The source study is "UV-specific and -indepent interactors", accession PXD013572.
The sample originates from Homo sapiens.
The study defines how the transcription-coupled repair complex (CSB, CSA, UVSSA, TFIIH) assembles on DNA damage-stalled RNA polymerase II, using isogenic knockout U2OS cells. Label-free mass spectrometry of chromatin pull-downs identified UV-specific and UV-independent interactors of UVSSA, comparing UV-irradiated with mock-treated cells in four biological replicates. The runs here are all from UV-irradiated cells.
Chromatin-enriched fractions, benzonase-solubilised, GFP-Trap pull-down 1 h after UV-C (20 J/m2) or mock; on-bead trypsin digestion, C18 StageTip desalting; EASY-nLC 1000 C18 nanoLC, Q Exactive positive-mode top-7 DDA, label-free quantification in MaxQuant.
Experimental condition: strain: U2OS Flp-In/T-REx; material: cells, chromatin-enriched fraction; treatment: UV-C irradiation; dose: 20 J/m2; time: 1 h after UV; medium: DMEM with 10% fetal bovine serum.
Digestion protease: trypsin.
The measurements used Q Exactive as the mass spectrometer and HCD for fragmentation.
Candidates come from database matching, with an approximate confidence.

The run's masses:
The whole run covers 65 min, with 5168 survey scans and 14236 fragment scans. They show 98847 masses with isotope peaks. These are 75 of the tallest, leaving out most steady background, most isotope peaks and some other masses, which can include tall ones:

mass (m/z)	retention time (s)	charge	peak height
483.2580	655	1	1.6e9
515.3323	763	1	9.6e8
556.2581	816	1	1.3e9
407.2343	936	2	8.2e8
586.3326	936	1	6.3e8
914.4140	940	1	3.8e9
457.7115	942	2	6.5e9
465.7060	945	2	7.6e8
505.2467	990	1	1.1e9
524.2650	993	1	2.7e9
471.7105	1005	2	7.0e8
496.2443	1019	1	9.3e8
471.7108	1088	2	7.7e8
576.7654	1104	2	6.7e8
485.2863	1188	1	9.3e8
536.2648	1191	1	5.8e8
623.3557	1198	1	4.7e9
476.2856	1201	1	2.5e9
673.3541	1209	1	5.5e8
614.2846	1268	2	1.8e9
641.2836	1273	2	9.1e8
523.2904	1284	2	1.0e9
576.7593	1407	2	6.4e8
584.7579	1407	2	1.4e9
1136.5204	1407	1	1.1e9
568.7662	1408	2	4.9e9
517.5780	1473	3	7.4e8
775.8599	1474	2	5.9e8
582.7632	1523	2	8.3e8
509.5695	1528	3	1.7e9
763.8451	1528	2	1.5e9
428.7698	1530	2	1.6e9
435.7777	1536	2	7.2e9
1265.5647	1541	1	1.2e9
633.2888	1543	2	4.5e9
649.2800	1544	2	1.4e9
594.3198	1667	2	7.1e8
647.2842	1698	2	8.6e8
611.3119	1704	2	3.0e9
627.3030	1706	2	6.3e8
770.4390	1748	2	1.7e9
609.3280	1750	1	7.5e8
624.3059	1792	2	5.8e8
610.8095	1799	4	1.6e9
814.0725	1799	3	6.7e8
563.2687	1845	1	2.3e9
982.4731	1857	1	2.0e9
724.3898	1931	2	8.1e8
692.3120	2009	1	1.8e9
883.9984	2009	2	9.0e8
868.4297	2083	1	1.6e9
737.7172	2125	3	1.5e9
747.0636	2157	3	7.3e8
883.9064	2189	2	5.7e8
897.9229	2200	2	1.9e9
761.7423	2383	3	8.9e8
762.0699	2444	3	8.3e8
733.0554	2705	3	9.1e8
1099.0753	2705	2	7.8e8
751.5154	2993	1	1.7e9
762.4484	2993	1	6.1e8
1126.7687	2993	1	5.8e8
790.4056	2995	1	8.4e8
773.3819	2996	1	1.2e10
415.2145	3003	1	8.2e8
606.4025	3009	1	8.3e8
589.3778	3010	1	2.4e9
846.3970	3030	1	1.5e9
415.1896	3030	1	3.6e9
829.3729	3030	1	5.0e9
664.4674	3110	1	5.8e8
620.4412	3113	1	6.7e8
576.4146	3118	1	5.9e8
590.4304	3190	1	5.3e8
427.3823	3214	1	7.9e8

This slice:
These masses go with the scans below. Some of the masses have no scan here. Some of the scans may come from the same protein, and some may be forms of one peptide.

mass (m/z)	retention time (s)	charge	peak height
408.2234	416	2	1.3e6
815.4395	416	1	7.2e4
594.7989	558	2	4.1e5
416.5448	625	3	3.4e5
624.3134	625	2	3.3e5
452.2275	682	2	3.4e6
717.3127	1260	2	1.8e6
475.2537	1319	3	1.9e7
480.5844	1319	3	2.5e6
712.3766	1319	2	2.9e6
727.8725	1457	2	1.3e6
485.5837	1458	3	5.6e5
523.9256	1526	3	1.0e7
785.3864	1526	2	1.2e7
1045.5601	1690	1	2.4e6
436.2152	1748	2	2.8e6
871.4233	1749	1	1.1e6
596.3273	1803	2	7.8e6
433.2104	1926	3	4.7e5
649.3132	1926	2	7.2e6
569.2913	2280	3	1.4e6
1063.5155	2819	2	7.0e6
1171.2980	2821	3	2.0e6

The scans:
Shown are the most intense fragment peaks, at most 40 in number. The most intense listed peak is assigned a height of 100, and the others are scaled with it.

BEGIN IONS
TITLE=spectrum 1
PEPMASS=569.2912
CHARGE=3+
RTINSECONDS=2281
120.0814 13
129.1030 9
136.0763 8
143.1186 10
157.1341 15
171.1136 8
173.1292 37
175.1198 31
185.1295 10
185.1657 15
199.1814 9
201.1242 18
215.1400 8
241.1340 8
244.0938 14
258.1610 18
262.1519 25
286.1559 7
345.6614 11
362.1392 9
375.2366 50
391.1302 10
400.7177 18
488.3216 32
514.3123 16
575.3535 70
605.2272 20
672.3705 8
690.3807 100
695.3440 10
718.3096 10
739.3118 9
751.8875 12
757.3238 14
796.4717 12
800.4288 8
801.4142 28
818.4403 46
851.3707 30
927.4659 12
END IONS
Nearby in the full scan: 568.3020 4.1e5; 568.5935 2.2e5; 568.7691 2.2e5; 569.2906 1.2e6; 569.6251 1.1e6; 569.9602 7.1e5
Likeliest peptide: TP(ox)M(ox)ENIGLQDSLLSR 0.75
Protein: DNA replication licensing factor MCM3 (MCM3, P25205), if the peptide is right
Peak identities:
m/z 143.1186: int(IG-CO)
m/z 171.1136: int(IG)
m/z 173.1292: int(SL-CO)
m/z 175.1198: y1+
m/z 201.1242: int(SL)
m/z 244.0938: int(EN)
m/z 262.1519: y2+
m/z 362.1392: b3+
m/z 375.2366: y3+
m/z 391.1302: int(M(ox)EN)
m/z 400.7177: y7-H2O++
m/z 488.3216: y4+
m/z 575.3535: y5+
m/z 605.2272: b5+
m/z 672.3705: y6-H2O+
m/z 690.3807: y6+
m/z 718.3096: b6+
m/z 757.3238: b7-H2O+
m/z 800.4288: y7-H2O+
m/z 801.4142: y7-NH3+
m/z 818.4403: y7+

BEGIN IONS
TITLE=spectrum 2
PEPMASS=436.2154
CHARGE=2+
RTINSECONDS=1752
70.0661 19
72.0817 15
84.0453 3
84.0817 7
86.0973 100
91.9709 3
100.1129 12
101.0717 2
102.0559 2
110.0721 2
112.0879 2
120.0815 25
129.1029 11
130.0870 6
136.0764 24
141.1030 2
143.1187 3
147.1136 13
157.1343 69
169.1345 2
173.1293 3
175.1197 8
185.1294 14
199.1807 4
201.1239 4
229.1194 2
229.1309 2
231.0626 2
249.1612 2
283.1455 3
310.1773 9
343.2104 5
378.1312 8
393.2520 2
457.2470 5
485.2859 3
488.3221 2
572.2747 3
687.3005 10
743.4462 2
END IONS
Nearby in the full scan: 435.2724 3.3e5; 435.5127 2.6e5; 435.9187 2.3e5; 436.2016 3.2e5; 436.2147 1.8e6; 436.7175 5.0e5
Likeliest peptide: ALDDFYK 0.99
Protein: Protein pelota homolog (PELO, Q9BRX2)
Peak identities:
m/z 84.0817: imm. K-NH3
m/z 86.0973: imm. L/I
m/z 120.0815: imm. F
m/z 129.1029: y1-H2O+
m/z 130.0870: y1-NH3+
m/z 136.0764: imm. Y
m/z 147.1136: y1+
m/z 157.1343: a2+
m/z 185.1294: b2+
m/z 201.1239: int(LD-CO)
m/z 229.1194: int(LD)
m/z 231.0626: int(DD)
m/z 310.1773: y2+
m/z 378.1312: int(DDF)
m/z 457.2470: y3+
m/z 572.2747: y4+
m/z 687.3005: y5+

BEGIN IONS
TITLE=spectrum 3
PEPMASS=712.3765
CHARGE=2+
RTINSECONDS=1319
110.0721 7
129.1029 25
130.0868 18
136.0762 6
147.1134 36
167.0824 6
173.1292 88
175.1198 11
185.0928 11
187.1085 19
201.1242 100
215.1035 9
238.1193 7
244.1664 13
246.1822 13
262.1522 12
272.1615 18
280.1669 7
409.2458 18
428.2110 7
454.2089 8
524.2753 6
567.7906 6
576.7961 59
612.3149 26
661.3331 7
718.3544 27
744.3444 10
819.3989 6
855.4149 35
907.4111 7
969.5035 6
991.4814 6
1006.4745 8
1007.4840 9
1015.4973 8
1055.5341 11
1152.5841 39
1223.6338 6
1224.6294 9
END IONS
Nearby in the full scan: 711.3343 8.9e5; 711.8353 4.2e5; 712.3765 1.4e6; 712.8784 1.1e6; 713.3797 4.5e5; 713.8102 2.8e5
Likeliest peptide: SLAPSIHGHDYVK 0.99
Protein: DNA replication licensing factor MCM3 (MCM3, P25205)
Peak identities:
m/z 110.0721: imm. H
m/z 129.1029: y1-H2O+
m/z 130.0868: y1-NH3+
m/z 136.0762: imm. Y
m/z 147.1134: y1+
m/z 167.0824: int(PS-H2O)
m/z 173.1292: a2+
m/z 185.0928: int(PS)
m/z 201.1242: b2+
m/z 244.1664: a3+
m/z 246.1822: y2+
m/z 272.1615: b3+
m/z 409.2458: y3+
m/z 428.2110: y7++
m/z 524.2753: y4+
m/z 567.7906: y10-H2O++
m/z 576.7961: y10++
m/z 612.3149: y11++
m/z 661.3331: y5+
m/z 718.3544: y6+
m/z 855.4149: y7+
m/z 1015.4973: b10+
m/z 1055.5341: y9+
m/z 1152.5841: y10+

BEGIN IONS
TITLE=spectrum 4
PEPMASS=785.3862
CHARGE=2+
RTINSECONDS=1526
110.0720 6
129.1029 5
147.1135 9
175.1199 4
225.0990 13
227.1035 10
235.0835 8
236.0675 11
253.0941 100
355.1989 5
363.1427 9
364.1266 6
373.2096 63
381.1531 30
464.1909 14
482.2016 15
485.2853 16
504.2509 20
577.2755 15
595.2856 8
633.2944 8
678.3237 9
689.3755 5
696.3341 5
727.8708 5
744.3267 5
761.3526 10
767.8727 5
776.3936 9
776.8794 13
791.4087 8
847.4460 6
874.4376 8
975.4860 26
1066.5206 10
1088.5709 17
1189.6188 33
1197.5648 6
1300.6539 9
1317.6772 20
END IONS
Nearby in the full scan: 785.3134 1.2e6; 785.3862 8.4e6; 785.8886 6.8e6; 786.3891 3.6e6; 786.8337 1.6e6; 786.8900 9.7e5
Likeliest peptide: DHQTITIQEMPEK 0.99
Protein: DNA replication licensing factor MCM3 (MCM3, P25205)
Peak identities:
m/z 110.0720: imm. H
m/z 129.1029: y1-H2O+
m/z 147.1135: y1+
m/z 225.0990: a2+
m/z 227.1035: int(PE)
m/z 235.0835: b2-H2O+
m/z 253.0941: b2+
m/z 355.1989: y3-H2O+
m/z 363.1427: b3-H2O+
m/z 364.1266: b3-NH3+
m/z 373.2096: y3+
m/z 381.1531: b3+
m/z 464.1909: b4-H2O+
m/z 482.2016: b4+
m/z 504.2509: y4+
m/z 577.2755: b5-H2O+
m/z 595.2856: b5+
m/z 633.2944: y5+
m/z 678.3237: b6-H2O+
m/z 696.3341: b6+
m/z 727.8708: y12++
m/z 744.3267: y6-NH3+
m/z 761.3526: y6+
m/z 776.8794: precursor-NH3++
m/z 791.4087: b7-H2O+
m/z 874.4376: y7+
m/z 975.4860: y8+
m/z 1066.5206: b9+
m/z 1088.5709: y9+
m/z 1189.6188: y10+
m/z 1197.5648: b10+
m/z 1300.6539: y11-NH3+
m/z 1317.6772: y11+

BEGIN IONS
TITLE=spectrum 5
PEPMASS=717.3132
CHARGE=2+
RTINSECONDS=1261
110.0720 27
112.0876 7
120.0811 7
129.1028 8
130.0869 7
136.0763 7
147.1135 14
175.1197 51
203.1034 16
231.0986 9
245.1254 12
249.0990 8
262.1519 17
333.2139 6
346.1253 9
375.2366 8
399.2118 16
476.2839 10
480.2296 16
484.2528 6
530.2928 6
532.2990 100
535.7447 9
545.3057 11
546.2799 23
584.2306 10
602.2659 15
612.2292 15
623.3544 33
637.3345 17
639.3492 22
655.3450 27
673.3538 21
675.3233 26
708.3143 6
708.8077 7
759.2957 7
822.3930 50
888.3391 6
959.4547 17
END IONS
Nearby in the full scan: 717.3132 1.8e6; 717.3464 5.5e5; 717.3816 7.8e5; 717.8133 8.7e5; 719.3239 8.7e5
Likeliest peptide: TEDEHFEFHSR 0.99
Protein: Targeting protein for Xklp2 (TPX2, Q9ULW0)
Peak identities:
m/z 110.0720: imm. H
m/z 112.0876: imm. R-NH3
m/z 120.0811: imm. F
m/z 175.1197: y1+
m/z 203.1034: a2+
m/z 231.0986: b2+
m/z 245.1254: y2-NH3+
m/z 262.1519: y2+
m/z 346.1253: b3+
m/z 399.2118: y3+
m/z 480.2296: y7++
m/z 535.7447: y8-H2O++
m/z 546.2799: y4+
m/z 584.2306: a5+
m/z 602.2659: y9++
m/z 612.2292: b5+
m/z 675.3233: y5+
m/z 759.2957: b6+
m/z 822.3930: y6+
m/z 888.3391: b7+
m/z 959.4547: y7+

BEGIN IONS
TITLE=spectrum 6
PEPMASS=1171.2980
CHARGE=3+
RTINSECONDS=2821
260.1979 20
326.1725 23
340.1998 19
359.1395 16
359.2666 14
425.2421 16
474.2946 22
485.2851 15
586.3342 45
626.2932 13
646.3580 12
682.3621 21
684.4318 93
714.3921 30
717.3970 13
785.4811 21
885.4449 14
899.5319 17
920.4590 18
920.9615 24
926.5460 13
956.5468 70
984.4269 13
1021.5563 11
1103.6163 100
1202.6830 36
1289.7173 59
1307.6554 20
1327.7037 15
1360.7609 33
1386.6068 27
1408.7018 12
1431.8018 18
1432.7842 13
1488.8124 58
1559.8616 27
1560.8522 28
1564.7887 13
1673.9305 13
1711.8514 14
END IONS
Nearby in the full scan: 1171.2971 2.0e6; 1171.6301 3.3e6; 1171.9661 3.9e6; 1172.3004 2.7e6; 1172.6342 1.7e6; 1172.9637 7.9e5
Likeliest peptide: GDNPNKPM(ox)NPLITGVFGAIAGAASVFGNTPLDVIK 0.90
Protein: Tricarboxylate transport protein, mitochondrial (SLC25A1, P53007)
Peak identities:
m/z 260.1979: y2+
m/z 326.1725: int(PLD)
m/z 340.1998: int(PNK)
m/z 359.1395: int(PM(ox)N)
m/z 359.2666: y3+
m/z 425.2421: int(PLDV)
m/z 474.2946: y4+
m/z 626.2932: b6+
m/z 682.3621: int(PM(ox)NPLI)
m/z 684.4318: y6+
m/z 785.4811: y7+
m/z 899.5319: y8+
m/z 920.4590: b18++
m/z 920.9615: b18++ iso1
m/z 956.5468: y9+
m/z 984.4269: b9+
m/z 1103.6163: y10+
m/z 1202.6830: y11+
m/z 1289.7173: y12+
m/z 1307.6554: b12+
m/z 1360.7609: y13+
m/z 1408.7018: b13+
m/z 1431.8018: y14+
m/z 1488.8124: y15+
m/z 1559.8616: y16+
m/z 1560.8522: y16+ iso1
m/z 1564.7887: b15+
m/z 1711.8514: b16+

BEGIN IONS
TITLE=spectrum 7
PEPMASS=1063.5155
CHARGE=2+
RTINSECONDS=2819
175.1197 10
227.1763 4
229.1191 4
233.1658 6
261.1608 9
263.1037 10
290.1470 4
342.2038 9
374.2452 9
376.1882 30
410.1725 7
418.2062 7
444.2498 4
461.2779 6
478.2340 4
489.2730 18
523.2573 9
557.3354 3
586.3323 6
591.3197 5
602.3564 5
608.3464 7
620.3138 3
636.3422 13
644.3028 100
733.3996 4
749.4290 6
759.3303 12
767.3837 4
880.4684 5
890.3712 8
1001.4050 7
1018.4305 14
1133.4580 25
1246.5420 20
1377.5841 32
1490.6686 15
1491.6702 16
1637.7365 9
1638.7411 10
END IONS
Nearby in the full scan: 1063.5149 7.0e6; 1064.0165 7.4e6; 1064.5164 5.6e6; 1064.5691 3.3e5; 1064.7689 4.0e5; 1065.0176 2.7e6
Likeliest peptide: FDLLFIMLDQMDPEQDR 0.99
Protein: DNA replication licensing factor MCM3 (MCM3, P25205)
Peak identities:
m/z 175.1197: y1+
m/z 227.1763: int(LL)
m/z 229.1191: int(DL)
m/z 233.1658: int(LF-CO)
m/z 261.1608: int(LF)
m/z 263.1037: b2+
m/z 290.1470: y2+
m/z 342.2038: int(DLL)
m/z 374.2452: int(LLF)
m/z 376.1882: b3+
m/z 418.2062: y3+
m/z 461.2779: a4+
m/z 489.2730: b4+
m/z 608.3464: a5+
m/z 636.3422: b5+
m/z 644.3028: y5+
m/z 749.4290: b6+
m/z 759.3303: y6+
m/z 880.4684: b7+
m/z 890.3712: y7+
m/z 1001.4050: y8-NH3+
m/z 1018.4305: y8+
m/z 1133.4580: y9+
m/z 1246.5420: y10+
m/z 1377.5841: y11+
m/z 1490.6686: y12+
m/z 1491.6702: y12+ iso1
m/z 1637.7365: y13+
m/z 1638.7411: y13+ iso1

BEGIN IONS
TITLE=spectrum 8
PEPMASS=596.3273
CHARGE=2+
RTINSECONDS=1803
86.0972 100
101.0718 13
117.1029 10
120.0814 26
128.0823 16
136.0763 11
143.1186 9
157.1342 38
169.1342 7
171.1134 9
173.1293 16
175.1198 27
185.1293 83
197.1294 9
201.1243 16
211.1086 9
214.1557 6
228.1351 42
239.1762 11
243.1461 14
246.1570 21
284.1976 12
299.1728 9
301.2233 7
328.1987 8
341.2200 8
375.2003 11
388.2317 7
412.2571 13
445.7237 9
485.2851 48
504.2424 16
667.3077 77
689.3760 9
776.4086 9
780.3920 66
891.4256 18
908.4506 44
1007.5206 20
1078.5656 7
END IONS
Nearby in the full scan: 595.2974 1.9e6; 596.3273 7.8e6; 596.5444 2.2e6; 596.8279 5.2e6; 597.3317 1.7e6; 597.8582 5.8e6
Likeliest peptide: LAVQIYEEAR 0.99
Protein: ATP-dependent RNA helicase DDX3X (DDX3X, O00571) (or a close relative)
Peak identities:
m/z 86.0972: imm. L/I
m/z 101.0718: imm. Q
m/z 136.0763: imm. Y
m/z 143.1186: int(AV-CO)
m/z 157.1342: a2+
m/z 171.1134: int(AV)
m/z 175.1198: y1+
m/z 185.1293: b2+
m/z 228.1351: int(VQ)
m/z 246.1570: y2+
m/z 284.1976: b3+
m/z 299.1728: int(AVQ)
m/z 341.2200: int(VQI)
m/z 375.2003: y3+
m/z 412.2571: b4+
m/z 445.7237: y7-H2O++
m/z 504.2424: y4+
m/z 667.3077: y5+
m/z 780.3920: y6+
m/z 891.4256: y7-NH3+
m/z 908.4506: y7+
m/z 1007.5206: y8+
m/z 1078.5656: y9+

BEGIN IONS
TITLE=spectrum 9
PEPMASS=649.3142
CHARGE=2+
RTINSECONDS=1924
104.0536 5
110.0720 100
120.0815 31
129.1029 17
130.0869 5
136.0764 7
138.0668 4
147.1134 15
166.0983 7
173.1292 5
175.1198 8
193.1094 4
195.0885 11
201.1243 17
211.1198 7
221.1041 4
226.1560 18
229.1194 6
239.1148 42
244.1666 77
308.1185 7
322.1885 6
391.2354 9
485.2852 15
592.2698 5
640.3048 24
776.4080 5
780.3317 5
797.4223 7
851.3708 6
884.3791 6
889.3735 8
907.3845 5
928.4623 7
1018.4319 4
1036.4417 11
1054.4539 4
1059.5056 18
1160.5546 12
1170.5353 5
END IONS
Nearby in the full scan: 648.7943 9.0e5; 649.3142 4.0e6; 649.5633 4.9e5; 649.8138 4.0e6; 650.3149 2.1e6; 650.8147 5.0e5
Likeliest peptide: HTMMFSATFPK 0.99
Protein: ATP-dependent RNA helicase DDX3X (DDX3X, O00571) (or a close relative)
Peak identities:
m/z 104.0536: imm. M
m/z 110.0720: imm. H
m/z 120.0815: imm. F
m/z 129.1029: y1-H2O+
m/z 130.0869: y1-NH3+
m/z 147.1134: y1+
m/z 211.1198: a2+
m/z 221.1041: b2-H2O+
m/z 226.1560: y2-H2O+
m/z 239.1148: b2+
m/z 244.1666: y2+
m/z 391.2354: y3+
m/z 640.3048: precursor-H2O++
m/z 797.4223: y7+
m/z 889.3735: b8-H2O+
m/z 907.3845: b8+
m/z 928.4623: y8+
m/z 1036.4417: b9-H2O+
m/z 1054.4539: b9+
m/z 1059.5056: y9+
m/z 1160.5546: y10+

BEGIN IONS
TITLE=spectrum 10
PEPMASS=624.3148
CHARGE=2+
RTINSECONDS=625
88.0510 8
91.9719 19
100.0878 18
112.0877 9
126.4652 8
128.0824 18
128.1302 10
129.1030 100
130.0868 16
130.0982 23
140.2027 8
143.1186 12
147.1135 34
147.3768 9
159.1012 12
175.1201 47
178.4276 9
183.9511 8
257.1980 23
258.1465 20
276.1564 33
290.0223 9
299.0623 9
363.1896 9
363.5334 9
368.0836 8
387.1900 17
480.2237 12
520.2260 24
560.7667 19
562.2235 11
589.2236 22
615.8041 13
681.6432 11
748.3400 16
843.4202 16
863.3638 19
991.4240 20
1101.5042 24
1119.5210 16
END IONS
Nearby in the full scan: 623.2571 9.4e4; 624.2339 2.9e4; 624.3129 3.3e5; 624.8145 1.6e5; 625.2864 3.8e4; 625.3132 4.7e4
Likeliest peptide: KKQDLDDEEK 0.99
Protein: DNA/RNA-binding protein KIN17 (KIN, O60870)
Peak identities:
m/z 129.1030: y1-H2O+
m/z 130.0868: y1-NH3+
m/z 147.1135: y1+
m/z 257.1980: b2+
m/z 258.1465: y2-H2O+
m/z 276.1564: y2+
m/z 387.1900: y3-H2O+
m/z 520.2260: y4+
m/z 615.8041: precursor-NH3++
m/z 748.3400: y6+
m/z 843.4202: b7+
m/z 863.3638: y7+
m/z 991.4240: y8+
m/z 1101.5042: b9+
m/z 1119.5210: y9+

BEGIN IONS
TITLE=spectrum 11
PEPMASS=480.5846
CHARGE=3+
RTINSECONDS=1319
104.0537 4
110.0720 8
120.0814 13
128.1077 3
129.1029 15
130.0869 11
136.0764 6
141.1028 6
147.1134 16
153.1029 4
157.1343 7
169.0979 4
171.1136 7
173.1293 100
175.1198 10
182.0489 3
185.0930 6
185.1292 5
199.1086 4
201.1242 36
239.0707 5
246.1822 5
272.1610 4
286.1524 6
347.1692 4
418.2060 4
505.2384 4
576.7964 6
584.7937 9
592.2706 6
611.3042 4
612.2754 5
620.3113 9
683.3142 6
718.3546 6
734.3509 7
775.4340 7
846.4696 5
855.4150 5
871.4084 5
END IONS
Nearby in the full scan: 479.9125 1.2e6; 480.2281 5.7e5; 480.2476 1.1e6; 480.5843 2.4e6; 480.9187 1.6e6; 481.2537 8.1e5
Likeliest peptide: SLAPSIH(ox)GHDYVK 0.25; SLAP(ox)SIHGHDYVK 0.25; SLAPSIHGH(ox)DYVK 0.20
Protein: DNA replication licensing factor MCM3 (MCM3, P25205), if the peptide is right
Peak identities, assuming the first:
m/z 110.0720: imm. H
m/z 129.1029: y1-H2O+
m/z 130.0869: y1-NH3+
m/z 136.0764: imm. Y
m/z 141.1028: int(AP-CO)
m/z 147.1134: y1+
m/z 157.1343: int(LA-CO)
m/z 169.0979: int(AP)
m/z 173.1293: a2+
m/z 185.0930: int(PS)
m/z 185.1292: int(LA)
m/z 201.1242: b2+
m/z 246.1822: y2+
m/z 272.1610: b3+
m/z 584.7937: y10++
m/z 611.3042: y11-H2O++
m/z 620.3113: y11++
m/z 718.3546: y6+
m/z 871.4084: y7+

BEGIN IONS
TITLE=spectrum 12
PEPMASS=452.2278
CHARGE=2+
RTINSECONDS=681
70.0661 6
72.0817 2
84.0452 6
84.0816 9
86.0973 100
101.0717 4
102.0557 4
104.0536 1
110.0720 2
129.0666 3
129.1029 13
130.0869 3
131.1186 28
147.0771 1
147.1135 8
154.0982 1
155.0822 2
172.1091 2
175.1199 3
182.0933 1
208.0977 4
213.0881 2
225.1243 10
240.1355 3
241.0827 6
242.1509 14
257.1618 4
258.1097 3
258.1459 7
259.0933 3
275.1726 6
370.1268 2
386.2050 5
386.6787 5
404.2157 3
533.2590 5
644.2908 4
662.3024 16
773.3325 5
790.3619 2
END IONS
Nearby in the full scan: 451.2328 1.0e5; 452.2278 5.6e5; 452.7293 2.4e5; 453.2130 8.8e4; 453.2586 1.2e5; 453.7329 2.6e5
Likeliest peptide: LQEEEQK 0.99
Protein: Targeting protein for Xklp2 (TPX2, Q9ULW0) (or a close relative)
Peak identities:
m/z 84.0452: imm. E-H2O
m/z 84.0816: imm. K-NH3
m/z 86.0973: imm. L/I
m/z 101.0717: imm. Q
m/z 102.0557: imm. E
m/z 129.1029: y1-H2O+
m/z 130.0869: y1-NH3+
m/z 147.1135: y1+
m/z 225.1243: b2-NH3+
m/z 241.0827: int(EE-H2O)
m/z 242.1509: b2+
m/z 257.1618: y2-H2O+
m/z 258.1097: int(QE)
m/z 258.1459: y2-NH3+
m/z 259.0933: int(EE)
m/z 275.1726: y2+
m/z 386.2050: y3-H2O+
m/z 386.6787: y6-H2O++
m/z 404.2157: y3+
m/z 533.2590: y4+
m/z 644.2908: y5-H2O+
m/z 662.3024: y5+
m/z 773.3325: y6-NH3+
m/z 790.3619: y6+

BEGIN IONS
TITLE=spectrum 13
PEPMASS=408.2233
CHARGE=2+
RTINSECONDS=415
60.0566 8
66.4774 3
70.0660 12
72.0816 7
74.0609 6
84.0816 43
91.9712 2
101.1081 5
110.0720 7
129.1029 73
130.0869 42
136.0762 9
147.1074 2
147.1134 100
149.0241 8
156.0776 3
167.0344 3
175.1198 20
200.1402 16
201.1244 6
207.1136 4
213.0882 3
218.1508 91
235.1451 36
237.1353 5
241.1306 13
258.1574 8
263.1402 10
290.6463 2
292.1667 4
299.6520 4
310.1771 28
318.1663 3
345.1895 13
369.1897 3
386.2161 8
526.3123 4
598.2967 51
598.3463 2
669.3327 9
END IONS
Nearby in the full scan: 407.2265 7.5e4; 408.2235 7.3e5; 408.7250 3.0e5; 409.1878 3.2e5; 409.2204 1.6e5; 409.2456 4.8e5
Likeliest peptide: TRQPDAK 0.95
Protein: DNA replication licensing factor MCM3 (MCM3, P25205)
Peak identities:
m/z 70.0660: imm. P
m/z 74.0609: a1+
m/z 84.0816: imm. K-NH3
m/z 101.1081: imm. K
m/z 129.1029: y1-H2O+
m/z 130.0869: y1-NH3+
m/z 147.1134: y1+
m/z 200.1402: y2-H2O+
m/z 201.1244: y2-NH3+
m/z 213.0882: int(PD)
m/z 218.1508: y2+
m/z 241.1306: b2-NH3+
m/z 258.1574: b2+
m/z 290.6463: b5-H2O++
m/z 299.6520: b5++
m/z 369.1897: b3-NH3+
m/z 386.2161: b3+
m/z 598.2967: b5+
m/z 669.3327: b6+

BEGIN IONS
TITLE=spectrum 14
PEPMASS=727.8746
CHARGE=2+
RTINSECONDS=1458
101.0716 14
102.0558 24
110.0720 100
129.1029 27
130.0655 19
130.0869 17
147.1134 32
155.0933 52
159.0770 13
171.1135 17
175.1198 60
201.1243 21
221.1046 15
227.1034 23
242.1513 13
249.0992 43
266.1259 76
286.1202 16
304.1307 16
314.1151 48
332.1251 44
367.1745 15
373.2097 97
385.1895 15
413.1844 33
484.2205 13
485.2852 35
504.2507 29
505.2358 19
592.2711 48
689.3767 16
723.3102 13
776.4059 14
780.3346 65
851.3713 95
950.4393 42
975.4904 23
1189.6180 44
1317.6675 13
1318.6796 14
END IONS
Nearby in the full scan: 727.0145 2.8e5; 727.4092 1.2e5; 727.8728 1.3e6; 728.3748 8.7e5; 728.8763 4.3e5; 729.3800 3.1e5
Compared with scan 4, this peptide measures about 115.02 Da lighter. Shared peaks include scan 4's y1+, y3+, y4+, y8+, y10+ and y11+. Moved by the same mass: that scan's b3+ to 266.1259 (b2+ here), b4+ to 367.1745 (b3+ here).
Likeliest peptide: HQTITIQEMPEK 0.99
Protein: DNA replication licensing factor MCM3 (MCM3, P25205)
Peak identities:
m/z 101.0716: imm. Q
m/z 102.0558: imm. E
m/z 110.0720: imm. H
m/z 129.1029: y1-H2O+
m/z 130.0869: y1-NH3+
m/z 147.1134: y1+
m/z 249.0992: b2-NH3+
m/z 266.1259: b2+
m/z 367.1745: b3+
m/z 373.2097: y3+
m/z 504.2507: y4+
m/z 975.4904: y8+
m/z 1189.6180: y10+
m/z 1317.6675: y11+
m/z 1318.6796: y11+ iso1

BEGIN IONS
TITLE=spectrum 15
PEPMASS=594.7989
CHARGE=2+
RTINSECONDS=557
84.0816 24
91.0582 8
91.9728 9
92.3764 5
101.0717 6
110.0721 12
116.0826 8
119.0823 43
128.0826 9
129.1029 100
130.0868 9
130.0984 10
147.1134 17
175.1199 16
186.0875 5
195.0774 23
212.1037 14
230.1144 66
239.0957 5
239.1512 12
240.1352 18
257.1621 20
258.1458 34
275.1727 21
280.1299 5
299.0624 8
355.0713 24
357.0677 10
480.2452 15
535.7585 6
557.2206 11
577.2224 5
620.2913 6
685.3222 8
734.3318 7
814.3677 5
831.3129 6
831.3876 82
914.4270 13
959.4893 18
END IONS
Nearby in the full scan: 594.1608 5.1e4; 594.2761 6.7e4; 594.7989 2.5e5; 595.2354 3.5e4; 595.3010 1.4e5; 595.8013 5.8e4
Likeliest peptide: TQKPNETDQK 0.99
Protein: Isoform 2 of Cold-inducible RNA-binding protein (CIRBP, Q14011-2) (or a close relative)
Peak identities:
m/z 84.0816: imm. K-NH3
m/z 101.0717: imm. Q
m/z 129.1029: y1-H2O+
m/z 130.0868: y1-NH3+
m/z 147.1134: y1+
m/z 212.1037: b2-H2O+
m/z 230.1144: b2+
m/z 257.1621: y2-H2O+
m/z 258.1458: y2-NH3+
m/z 275.1727: y2+
m/z 480.2452: y8++
m/z 535.7585: y9-NH3++
m/z 557.2206: int(PNETD)
m/z 620.2913: y5+
m/z 734.3318: y6+
m/z 814.3677: y7-NH3+
m/z 831.3876: y7+
m/z 914.4270: b8+
m/z 959.4893: y8+

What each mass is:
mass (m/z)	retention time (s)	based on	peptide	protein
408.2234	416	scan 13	TRQPDAK	MCM3
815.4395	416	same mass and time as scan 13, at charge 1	TRQPDAK	MCM3
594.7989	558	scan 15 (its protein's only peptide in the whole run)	TQKPNETDQK	CIRBP (or a close relative) (rests on one peptide)
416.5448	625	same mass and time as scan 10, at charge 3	KKQDLDDEEK	KIN
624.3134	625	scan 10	KKQDLDDEEK	KIN
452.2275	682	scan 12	LQEEEQK	TPX2 (or a close relative)
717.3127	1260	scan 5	TEDEHFEFHSR	TPX2
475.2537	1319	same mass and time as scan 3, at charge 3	SLAPSIHGHDYVK	MCM3
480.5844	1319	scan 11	SLAPSIH(ox)GHDYVK (only a guess)	MCM3, if the peptide is right
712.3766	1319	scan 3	SLAPSIHGHDYVK	MCM3
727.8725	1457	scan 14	HQTITIQEMPEK	MCM3
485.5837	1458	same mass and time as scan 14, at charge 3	HQTITIQEMPEK	MCM3
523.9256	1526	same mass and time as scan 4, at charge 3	DHQTITIQEMPEK	MCM3
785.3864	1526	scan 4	DHQTITIQEMPEK	MCM3
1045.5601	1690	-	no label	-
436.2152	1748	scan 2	ALDDFYK	PELO
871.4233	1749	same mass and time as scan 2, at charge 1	ALDDFYK	PELO
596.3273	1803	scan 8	LAVQIYEEAR	DDX3X (or a close relative)
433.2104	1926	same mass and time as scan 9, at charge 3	HTMMFSATFPK	DDX3X (or a close relative)
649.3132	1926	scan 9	HTMMFSATFPK	DDX3X (or a close relative)
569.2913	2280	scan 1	TP(ox)M(ox)ENIGLQDSLLSR (uncertain)	MCM3, if the peptide is right
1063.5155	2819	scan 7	FDLLFIMLDQMDPEQDR	MCM3
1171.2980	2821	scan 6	GDNPNKPM(ox)NPLITGVFGAIAGAASVFGNTPLDVIK	SLC25A1

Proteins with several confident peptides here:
- Scans 3, 4, 7, 13 and 14: 5 peptides of DNA replication licensing factor MCM3 (MCM3, P25205). These scans cover residues 195-207, 302-314, 479-495 and 694-700 of its 808 residues. Scans 1 and 11 may belong here too.
- Scans 5 and 12: 2 peptides of Targeting protein for Xklp2 (TPX2, Q9ULW0). These scans cover residues 450-460 and 694-700 of its 747 residues. 1 of the peptides could also come from a close relative.
- Scans 8 and 9: 2 peptides of ATP-dependent RNA helicase DDX3X (DDX3X, O00571). These scans cover residues 278-287 and 377-387 of its 662 residues. Each could also come from a close relative.